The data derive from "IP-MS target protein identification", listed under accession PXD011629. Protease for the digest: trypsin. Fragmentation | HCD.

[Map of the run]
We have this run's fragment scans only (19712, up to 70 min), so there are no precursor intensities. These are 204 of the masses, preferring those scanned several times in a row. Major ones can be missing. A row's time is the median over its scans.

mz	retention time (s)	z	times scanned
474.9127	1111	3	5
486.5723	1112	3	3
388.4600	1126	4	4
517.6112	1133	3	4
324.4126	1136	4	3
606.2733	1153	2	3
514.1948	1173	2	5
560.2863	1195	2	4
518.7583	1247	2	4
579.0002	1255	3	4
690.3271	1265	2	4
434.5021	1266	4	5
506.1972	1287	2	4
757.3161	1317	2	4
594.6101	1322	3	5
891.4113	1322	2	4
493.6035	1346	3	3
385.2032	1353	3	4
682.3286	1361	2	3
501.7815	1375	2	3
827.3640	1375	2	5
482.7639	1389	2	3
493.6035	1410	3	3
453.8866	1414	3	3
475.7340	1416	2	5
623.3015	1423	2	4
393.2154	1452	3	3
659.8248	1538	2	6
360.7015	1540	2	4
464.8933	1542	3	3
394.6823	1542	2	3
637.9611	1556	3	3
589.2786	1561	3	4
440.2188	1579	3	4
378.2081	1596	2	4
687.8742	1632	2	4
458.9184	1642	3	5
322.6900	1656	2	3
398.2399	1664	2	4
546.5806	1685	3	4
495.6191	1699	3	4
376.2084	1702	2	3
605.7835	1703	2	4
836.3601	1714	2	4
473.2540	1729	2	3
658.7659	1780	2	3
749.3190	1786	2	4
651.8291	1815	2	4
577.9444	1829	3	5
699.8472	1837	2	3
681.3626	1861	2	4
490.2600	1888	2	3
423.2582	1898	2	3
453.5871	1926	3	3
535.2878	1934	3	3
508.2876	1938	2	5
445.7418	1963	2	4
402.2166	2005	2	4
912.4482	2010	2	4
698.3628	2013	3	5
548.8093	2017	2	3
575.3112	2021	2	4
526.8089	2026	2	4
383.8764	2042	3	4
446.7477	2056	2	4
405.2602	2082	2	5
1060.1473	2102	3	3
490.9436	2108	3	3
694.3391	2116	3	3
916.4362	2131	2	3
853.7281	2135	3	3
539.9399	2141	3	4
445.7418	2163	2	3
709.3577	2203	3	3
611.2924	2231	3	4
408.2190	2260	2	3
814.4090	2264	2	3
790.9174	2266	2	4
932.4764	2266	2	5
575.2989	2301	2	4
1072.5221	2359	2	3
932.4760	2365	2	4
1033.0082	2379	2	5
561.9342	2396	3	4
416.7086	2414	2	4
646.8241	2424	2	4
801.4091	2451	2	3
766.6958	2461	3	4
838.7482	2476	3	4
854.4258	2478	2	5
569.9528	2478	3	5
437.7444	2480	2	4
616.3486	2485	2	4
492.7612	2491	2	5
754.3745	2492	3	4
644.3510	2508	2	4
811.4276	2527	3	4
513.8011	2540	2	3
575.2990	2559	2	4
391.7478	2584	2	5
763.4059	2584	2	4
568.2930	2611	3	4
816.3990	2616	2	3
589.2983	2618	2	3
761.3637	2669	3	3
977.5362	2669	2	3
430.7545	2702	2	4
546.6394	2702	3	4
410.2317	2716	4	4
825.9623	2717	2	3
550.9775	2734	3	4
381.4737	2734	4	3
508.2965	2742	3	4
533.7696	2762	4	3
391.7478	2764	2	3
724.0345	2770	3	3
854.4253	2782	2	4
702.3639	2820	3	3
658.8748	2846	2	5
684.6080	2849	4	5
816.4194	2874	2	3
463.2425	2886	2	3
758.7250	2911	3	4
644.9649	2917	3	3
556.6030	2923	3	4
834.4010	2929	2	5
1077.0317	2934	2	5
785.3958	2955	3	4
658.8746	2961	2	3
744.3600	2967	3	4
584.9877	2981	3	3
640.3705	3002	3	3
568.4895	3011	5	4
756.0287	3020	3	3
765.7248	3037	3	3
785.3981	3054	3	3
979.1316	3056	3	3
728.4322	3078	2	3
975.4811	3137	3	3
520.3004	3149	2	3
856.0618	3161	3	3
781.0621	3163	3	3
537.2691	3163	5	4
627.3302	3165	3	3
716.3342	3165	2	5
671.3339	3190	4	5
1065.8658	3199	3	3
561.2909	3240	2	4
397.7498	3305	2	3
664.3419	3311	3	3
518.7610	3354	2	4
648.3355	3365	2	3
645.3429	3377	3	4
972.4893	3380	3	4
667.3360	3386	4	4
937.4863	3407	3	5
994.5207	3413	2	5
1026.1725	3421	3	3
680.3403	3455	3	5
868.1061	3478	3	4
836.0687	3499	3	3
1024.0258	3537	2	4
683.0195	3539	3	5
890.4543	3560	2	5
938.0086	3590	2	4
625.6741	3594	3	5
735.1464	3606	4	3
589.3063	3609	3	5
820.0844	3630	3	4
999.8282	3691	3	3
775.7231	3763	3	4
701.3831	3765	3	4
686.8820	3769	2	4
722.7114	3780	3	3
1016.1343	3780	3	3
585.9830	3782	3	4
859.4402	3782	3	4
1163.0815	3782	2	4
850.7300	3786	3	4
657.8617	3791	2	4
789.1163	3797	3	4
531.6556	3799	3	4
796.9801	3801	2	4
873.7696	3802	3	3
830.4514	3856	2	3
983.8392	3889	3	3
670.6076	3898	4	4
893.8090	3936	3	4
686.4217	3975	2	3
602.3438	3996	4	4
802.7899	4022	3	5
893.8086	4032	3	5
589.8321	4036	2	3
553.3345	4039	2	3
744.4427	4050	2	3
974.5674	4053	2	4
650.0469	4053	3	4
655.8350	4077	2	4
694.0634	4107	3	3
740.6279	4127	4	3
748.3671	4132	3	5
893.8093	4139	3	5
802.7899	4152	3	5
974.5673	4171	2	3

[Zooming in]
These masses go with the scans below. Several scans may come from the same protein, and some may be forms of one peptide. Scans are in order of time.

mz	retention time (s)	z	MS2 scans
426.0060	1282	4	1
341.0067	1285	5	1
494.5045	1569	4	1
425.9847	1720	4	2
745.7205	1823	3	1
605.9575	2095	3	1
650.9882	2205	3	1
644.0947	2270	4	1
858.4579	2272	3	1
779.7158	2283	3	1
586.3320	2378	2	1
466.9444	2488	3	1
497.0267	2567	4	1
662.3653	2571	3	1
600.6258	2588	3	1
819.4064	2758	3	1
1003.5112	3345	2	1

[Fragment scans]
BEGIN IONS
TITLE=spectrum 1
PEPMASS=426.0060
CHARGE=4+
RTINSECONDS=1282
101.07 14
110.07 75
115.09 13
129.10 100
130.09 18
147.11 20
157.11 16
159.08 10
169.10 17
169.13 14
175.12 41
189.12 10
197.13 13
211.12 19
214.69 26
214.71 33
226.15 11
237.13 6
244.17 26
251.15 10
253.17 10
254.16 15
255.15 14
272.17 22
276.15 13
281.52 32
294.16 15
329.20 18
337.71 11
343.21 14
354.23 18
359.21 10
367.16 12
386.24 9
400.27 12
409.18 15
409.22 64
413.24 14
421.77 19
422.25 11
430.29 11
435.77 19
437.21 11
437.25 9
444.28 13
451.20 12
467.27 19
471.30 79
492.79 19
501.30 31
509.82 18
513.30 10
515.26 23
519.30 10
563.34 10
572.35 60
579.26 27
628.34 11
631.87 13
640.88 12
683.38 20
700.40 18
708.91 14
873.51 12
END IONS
Identified fragments:
101.07,imm(Q)
110.07,imm(H)
129.10,y1-H2O
130.09,y1-NH3
147.11,y1
169.10,b2-NH3
226.15,y2-H2O
244.17,y2
294.16,internal-GVH
329.20,internal-TAR
337.71,b6-NH3²⁺
386.24,b7-NH3²⁺
400.27,y3
422.25,b4
435.77,b8-NH3²⁺
444.28,b8²⁺
467.27,internal-RPVN
471.30,y4
492.79,b9-NH3²⁺
501.30,b9²⁺
572.35,y5
631.87,y11-NH3²⁺
683.38,y6-NH3
700.40,y6
708.91,y12²⁺
ID: KGVHLRPVNQTARPK
Estimated probability: 0.99
From: Shootin-1 (SHTN1, A0MZ66, Homo sapiens)

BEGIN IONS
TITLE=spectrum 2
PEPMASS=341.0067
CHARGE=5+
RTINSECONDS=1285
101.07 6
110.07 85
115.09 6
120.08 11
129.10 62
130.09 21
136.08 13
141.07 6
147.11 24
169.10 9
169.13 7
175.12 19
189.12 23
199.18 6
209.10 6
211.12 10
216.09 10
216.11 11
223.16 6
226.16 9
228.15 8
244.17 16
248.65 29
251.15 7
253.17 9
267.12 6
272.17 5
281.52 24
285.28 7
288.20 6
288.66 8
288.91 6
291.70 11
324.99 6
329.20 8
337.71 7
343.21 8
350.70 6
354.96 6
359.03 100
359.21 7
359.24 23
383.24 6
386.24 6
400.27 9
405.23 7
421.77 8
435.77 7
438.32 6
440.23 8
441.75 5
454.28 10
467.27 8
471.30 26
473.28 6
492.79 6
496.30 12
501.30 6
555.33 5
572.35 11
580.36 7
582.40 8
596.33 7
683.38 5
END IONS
Same neutral mass as scan 1, in a different charge state and at about the same time. Recurring here: that scan's b9²⁺, y1, y2, y3, y4 and y5.
Identified fragments:
101.07,imm(Q)
110.07,imm(H)
129.10,y1-H2O
130.09,y1-NH3
147.11,y1
169.10,b2-NH3
226.16,y2-H2O
244.17,y2
329.20,internal-TAR
337.71,b6-NH3²⁺
383.24,y3-NH3
386.24,b7-NH3²⁺
400.27,y3
405.23,b4-NH3
435.77,b8-NH3²⁺
454.28,y4-NH3
467.27,internal-RPVN
471.30,y4
492.79,b9-NH3²⁺
501.30,b9²⁺
555.33,y5-NH3
572.35,y5
683.38,y6-NH3
ID: KGVHLRPVNQTARPK
Estimated probability: 0.90
From: Shootin-1 (SHTN1, A0MZ66, Homo sapiens)

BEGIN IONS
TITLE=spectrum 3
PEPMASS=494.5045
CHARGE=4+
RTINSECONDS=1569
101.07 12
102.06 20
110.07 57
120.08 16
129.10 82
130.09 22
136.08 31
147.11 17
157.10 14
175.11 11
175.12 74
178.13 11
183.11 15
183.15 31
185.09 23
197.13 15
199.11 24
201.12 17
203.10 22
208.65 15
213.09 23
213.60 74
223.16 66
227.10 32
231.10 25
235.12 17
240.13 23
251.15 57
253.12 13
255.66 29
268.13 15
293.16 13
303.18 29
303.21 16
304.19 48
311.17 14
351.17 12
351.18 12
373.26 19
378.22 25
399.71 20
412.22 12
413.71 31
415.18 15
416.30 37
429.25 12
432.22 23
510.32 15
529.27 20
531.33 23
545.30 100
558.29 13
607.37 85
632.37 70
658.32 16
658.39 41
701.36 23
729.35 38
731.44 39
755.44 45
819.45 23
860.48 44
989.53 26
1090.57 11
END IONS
Identified fragments:
101.07,imm(Q)
102.06,a1
175.12,y1
208.65,y3²⁺
240.13,b2-H2O
303.21,y2
311.17,b3-H2O
412.22,b4-H2O
416.30,y3
429.25,internal-KATQ
531.33,y4
558.29,b5
632.37,y5
731.44,y6
860.48,y7
989.53,y8
1090.57,y9
ID: EKATQPETTEEVTDLKR
Estimated probability: 0.99
From: Shootin-1 (SHTN1, A0MZ66, Homo sapiens)
Probable co-eluting peptide: HLPSTEPDPHVVR (3+), giving b2 251.15, y3 373.26, y4 510.32, y5 607.37, y7 819.45

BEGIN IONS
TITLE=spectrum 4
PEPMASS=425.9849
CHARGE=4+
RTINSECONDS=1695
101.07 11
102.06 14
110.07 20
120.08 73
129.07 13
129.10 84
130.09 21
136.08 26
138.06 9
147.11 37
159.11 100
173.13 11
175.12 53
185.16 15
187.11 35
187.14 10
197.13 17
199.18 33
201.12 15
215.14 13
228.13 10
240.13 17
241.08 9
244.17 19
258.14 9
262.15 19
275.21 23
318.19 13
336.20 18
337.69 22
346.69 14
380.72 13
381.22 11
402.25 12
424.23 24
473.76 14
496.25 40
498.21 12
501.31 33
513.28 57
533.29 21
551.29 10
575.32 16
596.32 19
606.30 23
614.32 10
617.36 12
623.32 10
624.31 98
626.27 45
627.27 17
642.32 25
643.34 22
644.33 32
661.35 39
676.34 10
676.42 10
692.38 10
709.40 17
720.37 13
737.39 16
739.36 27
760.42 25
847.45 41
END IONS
Identified fragments:
101.07,imm(Q)
102.06,a1
129.10,y1-H2O
130.09,y1-NH3
147.11,y1
215.14,a2
258.14,y4-H2O²⁺
275.21,y2
380.72,y6²⁺
381.22,b3-H2O
424.23,y7²⁺
473.76,y8²⁺
496.25,b4-H2O
513.28,internal-LRDQ
533.29,y4
614.32,a5
624.31,b5-H2O
642.32,b5
643.34,y5-H2O
644.33,y5-NH3
661.35,y5
737.39,b6-H2O
760.42,y6
847.45,y7
ID: ELRDQIVSVQEEKK
Estimated probability: 0.99
From: Shootin-1 (SHTN1, A0MZ66, Homo sapiens)

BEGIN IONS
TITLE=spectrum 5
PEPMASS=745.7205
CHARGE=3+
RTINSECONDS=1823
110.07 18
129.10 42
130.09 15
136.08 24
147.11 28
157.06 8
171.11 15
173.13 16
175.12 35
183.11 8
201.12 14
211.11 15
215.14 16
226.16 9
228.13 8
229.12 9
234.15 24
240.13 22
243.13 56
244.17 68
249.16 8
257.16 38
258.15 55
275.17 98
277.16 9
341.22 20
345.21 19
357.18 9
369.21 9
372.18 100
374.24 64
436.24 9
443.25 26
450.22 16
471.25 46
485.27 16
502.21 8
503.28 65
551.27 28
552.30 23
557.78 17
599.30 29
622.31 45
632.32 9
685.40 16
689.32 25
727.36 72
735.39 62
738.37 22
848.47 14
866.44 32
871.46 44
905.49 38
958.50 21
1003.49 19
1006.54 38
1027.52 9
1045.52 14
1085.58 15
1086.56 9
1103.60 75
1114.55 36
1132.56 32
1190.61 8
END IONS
Identified fragments:
129.10,y1-H2O
130.09,y1-NH3
147.11,y1
234.15,y2
369.21,internal-PTGI
436.24,b8²⁺
450.22,y4
551.27,y5
552.30,y11²⁺
557.78,b11-H2O²⁺
622.31,y6
685.40,b6
735.39,y7
848.47,y8
871.46,b8
905.49,y9
958.50,b9
1006.54,y10
1027.52,b10-H2O
1045.52,b10
1085.58,y11-H2O
1086.56,y11-NH3
1103.60,y11
1114.55,b11-H2O
1132.56,b11
ID: RKVTAEADSSSPTGILATSESK
Estimated probability: 0.99
From: Shootin-1 (SHTN1, A0MZ66, Homo sapiens)

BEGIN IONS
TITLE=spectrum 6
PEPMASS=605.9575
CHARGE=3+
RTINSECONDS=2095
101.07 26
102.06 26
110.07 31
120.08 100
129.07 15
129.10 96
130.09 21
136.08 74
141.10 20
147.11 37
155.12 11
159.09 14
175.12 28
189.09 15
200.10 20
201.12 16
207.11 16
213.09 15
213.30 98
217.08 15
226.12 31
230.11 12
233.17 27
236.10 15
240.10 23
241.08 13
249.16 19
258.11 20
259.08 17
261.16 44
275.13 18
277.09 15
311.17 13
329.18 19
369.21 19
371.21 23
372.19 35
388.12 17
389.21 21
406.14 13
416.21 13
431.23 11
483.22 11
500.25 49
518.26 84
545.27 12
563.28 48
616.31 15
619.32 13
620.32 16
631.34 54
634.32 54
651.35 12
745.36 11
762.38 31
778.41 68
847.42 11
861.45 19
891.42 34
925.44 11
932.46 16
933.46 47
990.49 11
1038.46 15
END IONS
Identified fragments:
101.07,imm(Q)
102.06,imm(E)
120.08,imm(F)
129.10,y1-H2O
130.09,y1-NH3
147.11,y1
189.09,internal-ES-CO
200.10,internal-AQ
217.08,internal-ES
230.11,internal-QE-CO
240.10,internal-QE-H2O
258.11,internal-QE
259.08,internal-EM[+15.9949]-H2O
261.16,y2
277.09,internal-EM[+15.9949]
311.17,b3-H2O
329.18,b3
371.21,y3-H2O
372.19,y3-NH3
389.21,y3
416.21,b4
500.25,y4-H2O
518.26,y4
545.27,b5-H2O
563.28,b5
616.31,b6-H2O
631.34,y5
634.32,b6
745.36,b7-NH3
762.38,b7
778.41,y6
861.45,y7-CH4SO
891.42,b8
925.44,y7
990.49,y8-CH4SO
1038.46,b9
ID: KAESFAQEM[+15.9949]FIEQNK
Estimated probability: 0.99
From: Shootin-1 (SHTN1, A0MZ66, Homo sapiens)

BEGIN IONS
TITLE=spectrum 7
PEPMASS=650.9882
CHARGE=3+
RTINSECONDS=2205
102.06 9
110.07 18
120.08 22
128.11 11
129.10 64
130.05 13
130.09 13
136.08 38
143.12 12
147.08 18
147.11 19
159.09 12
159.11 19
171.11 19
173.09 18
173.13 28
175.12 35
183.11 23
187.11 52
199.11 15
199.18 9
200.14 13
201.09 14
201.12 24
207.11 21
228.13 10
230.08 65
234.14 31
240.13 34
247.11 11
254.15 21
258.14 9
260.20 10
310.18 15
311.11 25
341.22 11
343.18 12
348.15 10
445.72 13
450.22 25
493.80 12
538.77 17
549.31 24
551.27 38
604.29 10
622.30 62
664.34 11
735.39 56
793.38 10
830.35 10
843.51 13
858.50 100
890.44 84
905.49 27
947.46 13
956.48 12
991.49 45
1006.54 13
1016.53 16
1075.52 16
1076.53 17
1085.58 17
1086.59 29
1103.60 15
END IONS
Against scan 5, the neutral mass is about 284.20 Da lighter. Shared peaks include scan 5's y2, y4, y5, y6, y7, y9, y10 and y11.
Identified fragments:
102.06,imm(E)
129.10,y1-H2O
130.09,y1-NH3
147.11,y1
173.09,y3-H2O²⁺
173.13,a2
183.11,b2-H2O
201.12,b2
234.14,y2
254.15,b3-H2O
450.22,y4
551.27,y5
604.29,y6-H2O
622.30,y6
735.39,y7
830.35,b9-H2O
905.49,y9
1006.54,y10
1085.58,y11-H2O
1103.60,y11
ID: VTAEADSSSPTGILATSESK
Estimated probability: 0.99
From: Shootin-1 (SHTN1, A0MZ66, Homo sapiens)

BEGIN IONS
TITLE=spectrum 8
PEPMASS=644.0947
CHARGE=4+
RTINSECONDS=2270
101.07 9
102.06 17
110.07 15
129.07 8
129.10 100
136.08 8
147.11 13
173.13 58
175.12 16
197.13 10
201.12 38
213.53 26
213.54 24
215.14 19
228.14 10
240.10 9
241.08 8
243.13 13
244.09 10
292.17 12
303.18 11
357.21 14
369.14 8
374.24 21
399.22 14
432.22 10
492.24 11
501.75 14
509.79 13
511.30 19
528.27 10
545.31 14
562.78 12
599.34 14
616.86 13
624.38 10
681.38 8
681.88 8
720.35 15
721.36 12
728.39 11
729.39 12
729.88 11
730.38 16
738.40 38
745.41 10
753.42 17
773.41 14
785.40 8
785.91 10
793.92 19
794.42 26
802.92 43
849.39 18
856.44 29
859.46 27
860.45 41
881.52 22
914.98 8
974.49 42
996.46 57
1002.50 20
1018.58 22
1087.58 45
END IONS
Identified fragments:
101.07,imm(Q)
102.06,imm(E)
110.07,imm(H)
129.10,y1-H2O
147.11,y1
357.21,b3
374.24,y3
509.79,y8²⁺
511.30,y4
599.34,b5
616.86,y10²⁺
624.38,y5
681.38,y11²⁺
681.88,y11²⁺ iso1
728.39,b6
729.39,y12-H2O²⁺
738.40,y12²⁺
753.42,y6
793.92,y13-H2O²⁺
794.42,y13-H2O²⁺ iso1
802.92,y13²⁺
856.44,b7
859.46,y14²⁺
881.52,y7
914.98,y15-NH3²⁺
1018.58,y8
ID: VKELEEQLENETLHKEIHNLK
Estimated probability: 0.99
From: Shootin-1 (SHTN1, A0MZ66, Homo sapiens)
Probable co-eluting peptide: TVLNSEVLEQR (2+), giving y1 175.12, b2 201.12, y2 303.18, y3 432.22, y4 545.31, y6 773.41, y7 860.45, y8 974.49, y9 1087.58

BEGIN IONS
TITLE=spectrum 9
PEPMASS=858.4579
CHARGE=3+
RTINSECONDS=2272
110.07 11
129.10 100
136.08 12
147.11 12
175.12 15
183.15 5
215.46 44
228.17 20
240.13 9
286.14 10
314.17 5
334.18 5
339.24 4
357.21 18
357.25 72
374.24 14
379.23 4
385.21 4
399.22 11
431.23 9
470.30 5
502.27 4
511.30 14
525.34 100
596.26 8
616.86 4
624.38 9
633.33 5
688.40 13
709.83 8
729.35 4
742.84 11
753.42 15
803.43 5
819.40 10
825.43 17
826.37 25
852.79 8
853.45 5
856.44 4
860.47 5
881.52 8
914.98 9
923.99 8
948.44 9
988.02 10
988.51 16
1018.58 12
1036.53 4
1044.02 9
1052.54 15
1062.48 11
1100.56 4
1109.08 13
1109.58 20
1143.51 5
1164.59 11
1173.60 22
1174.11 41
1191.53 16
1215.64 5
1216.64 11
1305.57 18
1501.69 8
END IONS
The same neutral mass as scan 8, in a different charge state and at about the same time. Recurring here: scan 8's y1, y3, y4, y5, y6, y7, y8 and y10²⁺.
Identified fragments:
110.07,imm(H)
129.10,y1-H2O
147.11,y1
228.17,b2
357.21,b3
374.24,y3
470.30,b4
511.30,y4
616.86,y10²⁺
624.38,y5
753.42,y6
825.43,y20³⁺
852.79,prec-NH3³⁺
856.44,b7
881.52,y7
914.98,y15-NH3²⁺
988.02,y16²⁺
988.51,y16²⁺ iso1
1018.58,y8
1044.02,y17-NH3²⁺
1052.54,y17²⁺
1100.56,b18²⁺
1109.08,y18²⁺
1109.58,y18²⁺ iso1
1164.59,y19-H2O²⁺
1173.60,y19²⁺
1174.11,y19²⁺ iso1
ID: VKELEEQLENETLHKEIHNLK
Estimated probability: 0.99
From: Shootin-1 (SHTN1, A0MZ66, Homo sapiens)

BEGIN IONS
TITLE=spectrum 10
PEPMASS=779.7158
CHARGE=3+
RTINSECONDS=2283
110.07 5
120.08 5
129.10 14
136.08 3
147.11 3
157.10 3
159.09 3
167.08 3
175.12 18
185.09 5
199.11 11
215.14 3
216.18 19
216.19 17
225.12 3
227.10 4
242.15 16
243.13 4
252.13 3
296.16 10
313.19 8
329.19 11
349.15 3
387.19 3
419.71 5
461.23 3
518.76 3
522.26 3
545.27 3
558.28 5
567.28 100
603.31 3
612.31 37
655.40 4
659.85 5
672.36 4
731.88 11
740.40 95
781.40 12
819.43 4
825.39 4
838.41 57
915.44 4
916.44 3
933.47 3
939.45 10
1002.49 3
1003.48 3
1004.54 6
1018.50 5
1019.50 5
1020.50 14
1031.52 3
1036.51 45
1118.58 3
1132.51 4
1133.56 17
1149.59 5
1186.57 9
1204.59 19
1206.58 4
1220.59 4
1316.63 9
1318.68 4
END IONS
Identified fragments:
120.08,imm(F)
157.10,internal-SP-CO
167.08,internal-SP-H2O
175.12,y1
185.09,internal-SP
199.11,internal-PT
215.14,internal-TL
225.12,internal-LE-H2O
227.10,internal-PE
243.13,internal-LE
296.16,internal-PPT
329.19,y3
349.15,internal-FNS
419.71,y8²⁺
461.23,y9-H2O²⁺
518.76,y10²⁺
522.26,internal-PPTPE
558.28,y11-H2O²⁺
567.28,y11²⁺
612.31,y6
672.36,b6
819.43,b7
838.41,y8
916.44,b8-NH3
933.47,b8
939.45,y9
1002.49,b9-H2O
1003.48,b9-NH3
1018.50,y10-H2O
1019.50,y10-H2O iso1
1020.50,b9
1036.51,y10
1133.56,y11
1186.57,b11-H2O
1204.59,b11
1220.59,y12
ID: KTLEAEFNSPSPPTPEPGEGPR
Estimated probability: 0.99
From: Shootin-1 (SHTN1, A0MZ66, Homo sapiens)

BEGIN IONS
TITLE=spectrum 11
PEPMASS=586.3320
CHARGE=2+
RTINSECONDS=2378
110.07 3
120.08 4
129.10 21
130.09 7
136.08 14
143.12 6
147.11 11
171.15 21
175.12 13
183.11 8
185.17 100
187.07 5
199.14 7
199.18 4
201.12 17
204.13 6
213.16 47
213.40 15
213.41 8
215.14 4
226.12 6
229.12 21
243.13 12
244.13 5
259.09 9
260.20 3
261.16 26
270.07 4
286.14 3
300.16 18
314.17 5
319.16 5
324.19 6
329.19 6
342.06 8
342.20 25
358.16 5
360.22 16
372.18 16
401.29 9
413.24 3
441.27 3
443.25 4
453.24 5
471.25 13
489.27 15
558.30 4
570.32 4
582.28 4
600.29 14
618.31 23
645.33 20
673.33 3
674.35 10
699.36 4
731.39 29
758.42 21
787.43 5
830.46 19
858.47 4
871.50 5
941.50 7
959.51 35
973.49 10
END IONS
Identified fragments:
129.10,y1-H2O
130.09,y1-NH3
147.11,y1
185.17,a2
201.12,internal-VE-CO
213.16,b2
215.14,internal-IE-CO
229.12,internal-VE
243.13,internal-IE
244.13,y2-NH3
259.09,internal-EE
261.16,y2
324.19,b3-H2O
342.20,b3
358.16,internal-EEV
360.22,y3
372.18,internal-IEE
441.27,b4
471.25,internal-EVIE
489.27,y4
618.31,y5
731.39,y6
830.46,y7
941.50,y8-H2O
959.51,y8
ID: LVEVIEEVNK
Estimated probability: 0.99
From: Shootin-1 (SHTN1, A0MZ66, Homo sapiens)
Probable co-eluting peptide: VVDALGNAIDGK (2+), giving b2 199.14, y2 204.13, b3 314.17, y3 319.16, y7 674.35, y8 787.43, y9 858.47, y10 973.49

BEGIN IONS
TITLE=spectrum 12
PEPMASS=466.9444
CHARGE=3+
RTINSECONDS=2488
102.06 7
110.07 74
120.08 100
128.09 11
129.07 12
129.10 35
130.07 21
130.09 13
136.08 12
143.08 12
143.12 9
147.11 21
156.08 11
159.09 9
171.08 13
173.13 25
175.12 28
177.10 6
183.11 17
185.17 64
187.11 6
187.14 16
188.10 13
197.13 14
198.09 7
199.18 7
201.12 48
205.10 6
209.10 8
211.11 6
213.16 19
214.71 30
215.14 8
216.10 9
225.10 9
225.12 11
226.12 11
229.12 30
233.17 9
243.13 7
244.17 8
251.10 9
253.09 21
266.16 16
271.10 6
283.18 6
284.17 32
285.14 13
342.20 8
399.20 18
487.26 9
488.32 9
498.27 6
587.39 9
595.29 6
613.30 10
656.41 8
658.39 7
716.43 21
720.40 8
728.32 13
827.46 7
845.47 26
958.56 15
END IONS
Relative to scan 11, this peptide measures about 227.16 Da heavier. Shared peaks include that scan's b2, b3 and y1. Shifted by that mass: scan 11's y2 to 488.32 (y4 here), y3 to 587.39 (y5 here), y4 to 716.43 (y6 here), y5 to 845.47 (y7 here), y6 to 958.56 (y8 here).
Identified fragments:
102.06,imm(E)
129.10,y1-H2O
130.09,y1-NH3
147.11,y1
185.17,a2
213.16,b2
342.20,b3
488.32,y4
587.39,y5
716.43,y6
827.46,y7-H2O
845.47,y7
958.56,y8
ID: LVEVIEEVNKVK
Estimated probability: 0.99
From: Shootin-1 (SHTN1, A0MZ66, Homo sapiens)

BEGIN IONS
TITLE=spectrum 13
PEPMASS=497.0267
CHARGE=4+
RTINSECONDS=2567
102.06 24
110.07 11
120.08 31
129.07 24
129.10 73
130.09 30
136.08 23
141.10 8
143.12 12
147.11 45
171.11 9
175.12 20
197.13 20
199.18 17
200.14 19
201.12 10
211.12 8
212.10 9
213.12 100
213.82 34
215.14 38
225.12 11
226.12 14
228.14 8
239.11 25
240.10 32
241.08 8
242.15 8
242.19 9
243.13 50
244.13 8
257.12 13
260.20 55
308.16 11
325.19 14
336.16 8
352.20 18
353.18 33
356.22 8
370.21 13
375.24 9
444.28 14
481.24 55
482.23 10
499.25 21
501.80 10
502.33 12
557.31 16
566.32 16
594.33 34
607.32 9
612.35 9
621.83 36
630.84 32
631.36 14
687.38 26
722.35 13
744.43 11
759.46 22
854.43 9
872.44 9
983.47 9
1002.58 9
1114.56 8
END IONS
Identified fragments:
102.06,imm(E)
129.10,y1-H2O
130.09,y1-NH3
147.11,y1
215.14,internal-LE-CO
225.12,internal-LE-H2O
239.11,b2-H2O
240.10,b2-NH3
242.15,internal-QL
242.19,y2-H2O
243.13,internal-LE
244.13,internal-DK
257.12,b2
260.20,y2
352.20,b3-H2O
353.18,b3-NH3
356.22,internal-LEL
370.21,b3
444.28,y7²⁺
481.24,b4-H2O
482.23,b4-NH3
499.25,b4
501.80,y8²⁺
502.33,y4
557.31,y9-H2O²⁺
566.32,y9²⁺
594.33,b5-H2O
621.83,y10-H2O²⁺
630.84,y10²⁺
631.36,y5
687.38,y11²⁺
759.46,y6
1002.58,y8
ID: QQLELLEEDKKELELK
Estimated probability: 0.99
From: Shootin-1 (SHTN1, A0MZ66, Homo sapiens)

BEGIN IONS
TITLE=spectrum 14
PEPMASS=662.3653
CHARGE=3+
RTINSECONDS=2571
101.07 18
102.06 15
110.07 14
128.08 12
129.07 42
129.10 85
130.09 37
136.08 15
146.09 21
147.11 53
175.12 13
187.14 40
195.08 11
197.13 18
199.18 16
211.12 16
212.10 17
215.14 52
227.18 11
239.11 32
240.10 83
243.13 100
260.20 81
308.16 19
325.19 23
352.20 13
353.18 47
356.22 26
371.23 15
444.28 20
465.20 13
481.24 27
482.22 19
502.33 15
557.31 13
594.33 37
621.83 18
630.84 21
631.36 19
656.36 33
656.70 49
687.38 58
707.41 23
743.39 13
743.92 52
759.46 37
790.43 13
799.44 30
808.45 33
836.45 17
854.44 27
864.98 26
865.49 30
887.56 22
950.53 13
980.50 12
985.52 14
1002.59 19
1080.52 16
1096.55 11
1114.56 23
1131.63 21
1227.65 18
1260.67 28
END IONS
The same neutral mass as scan 13, in a different charge state and at about the same time. Shared peaks include scan 13's y2, y4, y5, y6, y7²⁺, y8, y10²⁺ and y11²⁺.
Identified fragments:
101.07,a1
102.06,imm(E)
129.10,y1-H2O
130.09,y1-NH3
147.11,y1
199.18,internal-LL-CO
215.14,internal-LE-CO
227.18,internal-LL
239.11,b2-H2O
240.10,b2-NH3
243.13,internal-LE
260.20,y2
352.20,b3-H2O
353.18,b3-NH3
356.22,internal-LEL
371.23,y3-H2O
444.28,y7²⁺
481.24,b4-H2O
482.22,b4-NH3
502.33,y4
557.31,y9-H2O²⁺
594.33,b5-H2O
621.83,y10-H2O²⁺
630.84,y10²⁺
631.36,y5
656.36,prec-H2O³⁺
656.70,prec-NH3³⁺
687.38,y11²⁺
707.41,b6-H2O
743.92,y12²⁺
759.46,y6
799.44,y13-H2O²⁺
808.45,y13²⁺
836.45,b7-H2O
854.44,b14-H2O²⁺
864.98,y14²⁺
865.49,y14²⁺ iso1
887.56,y7
1002.59,y8
1080.52,b9-H2O
1131.63,y9
1260.67,y10
ID: QQLELLEEDKKELELK
Estimated probability: 0.99
From: Shootin-1 (SHTN1, A0MZ66, Homo sapiens)

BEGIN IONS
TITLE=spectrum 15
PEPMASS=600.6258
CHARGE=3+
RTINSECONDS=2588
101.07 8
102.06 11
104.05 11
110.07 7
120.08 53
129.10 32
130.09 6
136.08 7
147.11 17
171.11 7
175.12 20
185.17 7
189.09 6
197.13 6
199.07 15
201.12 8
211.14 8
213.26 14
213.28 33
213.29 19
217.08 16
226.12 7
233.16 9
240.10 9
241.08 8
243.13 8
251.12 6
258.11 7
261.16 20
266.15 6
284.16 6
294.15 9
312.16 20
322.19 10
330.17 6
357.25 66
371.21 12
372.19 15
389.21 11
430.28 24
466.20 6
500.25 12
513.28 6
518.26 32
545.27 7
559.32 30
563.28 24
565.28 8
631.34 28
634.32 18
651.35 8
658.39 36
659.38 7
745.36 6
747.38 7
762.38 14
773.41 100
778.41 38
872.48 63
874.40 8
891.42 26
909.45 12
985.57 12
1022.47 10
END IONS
Relative to scan 6, the neutral mass is about 16.00 Da lighter. The peaks in common include scan 6's b7, b8, y1, y2, y3, y4, y5 and y6. Moved by the same mass: scan 6's b9 to 1022.47, y7 to 909.45.
Identified fragments:
101.07,imm(Q)
102.06,imm(E)
104.05,imm(M)
120.08,imm(F)
129.10,y1-H2O
130.09,y1-NH3
147.11,y1
251.12,y4-NH3²⁺
261.16,y2
312.16,b3-NH3
371.21,y3-H2O
372.19,y3-NH3
389.21,y3
500.25,y4-H2O
518.26,y4
545.27,b5-H2O
563.28,b5
631.34,y5
634.32,b6
745.36,b7-NH3
762.38,b7
778.41,y6
874.40,b8-NH3
891.42,b8
909.45,y7
1022.47,b9
ID: KAESFAQEMFIEQNK
Estimated probability: 0.99
From: Shootin-1 (SHTN1, A0MZ66, Homo sapiens)
Probable co-eluting peptide: ESIVDVEGVVR (2+), giving y1 175.12, b2 217.08, b3 330.17, y4 430.28, y5 559.32, y6 658.39, y7 773.41, y8 872.48, y9 985.57

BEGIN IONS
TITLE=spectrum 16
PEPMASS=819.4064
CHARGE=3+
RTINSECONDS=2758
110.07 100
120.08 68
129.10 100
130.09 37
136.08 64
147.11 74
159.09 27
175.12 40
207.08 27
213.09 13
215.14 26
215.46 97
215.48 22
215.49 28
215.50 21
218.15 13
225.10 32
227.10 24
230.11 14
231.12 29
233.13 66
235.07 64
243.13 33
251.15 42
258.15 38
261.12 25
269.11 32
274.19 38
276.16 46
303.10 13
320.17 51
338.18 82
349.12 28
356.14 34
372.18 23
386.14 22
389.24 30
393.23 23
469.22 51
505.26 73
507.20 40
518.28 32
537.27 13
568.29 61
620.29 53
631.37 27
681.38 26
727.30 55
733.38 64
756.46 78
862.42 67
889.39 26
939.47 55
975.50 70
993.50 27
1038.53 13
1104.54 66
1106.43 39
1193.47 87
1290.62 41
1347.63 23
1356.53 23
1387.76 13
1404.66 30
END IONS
Identified fragments:
110.07,imm(H)
120.08,imm(F)
129.10,y1-H2O
130.09,y1-NH3
147.11,y1
258.15,y2-H2O
276.16,y2
320.17,b3-H2O
338.18,b3
356.14,internal-SHM
372.18,internal-IEE
389.24,y3
469.22,b4
518.28,y4
568.29,b5
631.37,y5
681.38,b6
939.47,b8
993.50,y8-NH3
1038.53,b9
ID: ISHMVIEEVNFM[+15.9949]QNHLEIEK
Estimated probability: 0.99
From: Shootin-1 (SHTN1, A0MZ66, Homo sapiens)

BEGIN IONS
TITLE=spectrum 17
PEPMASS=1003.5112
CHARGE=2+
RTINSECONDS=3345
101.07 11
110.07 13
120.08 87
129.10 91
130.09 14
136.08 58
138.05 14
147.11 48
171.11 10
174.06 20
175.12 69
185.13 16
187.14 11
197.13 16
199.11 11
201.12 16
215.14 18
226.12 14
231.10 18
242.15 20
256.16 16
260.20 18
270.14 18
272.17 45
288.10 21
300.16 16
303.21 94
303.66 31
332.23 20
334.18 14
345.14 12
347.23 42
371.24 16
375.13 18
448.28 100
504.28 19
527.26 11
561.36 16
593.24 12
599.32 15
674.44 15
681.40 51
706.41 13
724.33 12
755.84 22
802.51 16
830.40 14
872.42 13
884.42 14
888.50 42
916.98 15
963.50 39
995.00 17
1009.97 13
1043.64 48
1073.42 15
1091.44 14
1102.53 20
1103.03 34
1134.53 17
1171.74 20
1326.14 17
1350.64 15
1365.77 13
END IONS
Identified fragments:
101.07,imm(Q)
129.10,y1-H2O
130.09,y1-NH3
147.11,y1
174.06,b1
260.20,y2
288.10,b2
347.23,y3
375.13,b3
448.28,y4
561.36,y5
674.44,y6
706.41,y12-H2O²⁺
802.51,y7
830.40,b14²⁺
916.98,y16²⁺
995.00,prec-NH3²⁺
1043.64,y9
1073.42,b9-H2O
1091.44,b9
1171.74,y10
ID: [+42.0106]-MNSSDEEKQLQLITSLK
Estimated probability: 0.99
From: Shootin-1 (SHTN1, A0MZ66, Homo sapiens)

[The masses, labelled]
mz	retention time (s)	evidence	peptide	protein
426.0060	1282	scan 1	KGVHLRPVNQTARPK	SHTN1
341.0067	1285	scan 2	KGVHLRPVNQTARPK	SHTN1
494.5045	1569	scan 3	EKATQPETTEEVTDLKR	SHTN1
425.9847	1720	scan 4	ELRDQIVSVQEEKK	SHTN1
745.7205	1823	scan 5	RKVTAEADSSSPTGILATSESK	SHTN1
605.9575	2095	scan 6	KAESFAQEM[+15.9949]FIEQNK	SHTN1
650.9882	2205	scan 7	VTAEADSSSPTGILATSESK	SHTN1
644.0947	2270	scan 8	VKELEEQLENETLHKEIHNLK	SHTN1
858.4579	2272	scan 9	VKELEEQLENETLHKEIHNLK	SHTN1
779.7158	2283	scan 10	KTLEAEFNSPSPPTPEPGEGPR	SHTN1
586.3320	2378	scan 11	LVEVIEEVNK	SHTN1
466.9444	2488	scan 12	LVEVIEEVNKVK	SHTN1
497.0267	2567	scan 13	QQLELLEEDKKELELK	SHTN1
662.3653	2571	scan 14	QQLELLEEDKKELELK	SHTN1
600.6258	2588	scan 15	KAESFAQEMFIEQNK	SHTN1
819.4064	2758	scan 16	ISHMVIEEVNFM[+15.9949]QNHLEIEK	SHTN1
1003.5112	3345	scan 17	[+42.0106]-MNSSDEEKQLQLITSLK	SHTN1

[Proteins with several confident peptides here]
- Scans 1, 2, 3, 4, 5, 6, 7, 8, 9, 10, 11, 12, 13, 14, 15, 16 and 17: 13 peptides of Shootin-1 (SHTN1, A0MZ66, Homo sapiens). These scans cover residues 1-17, 58-77, 146-159, 172-183, 230-244, 287-323, 391-407, 419-433, 484-505 and 524-545 of its 631 residues.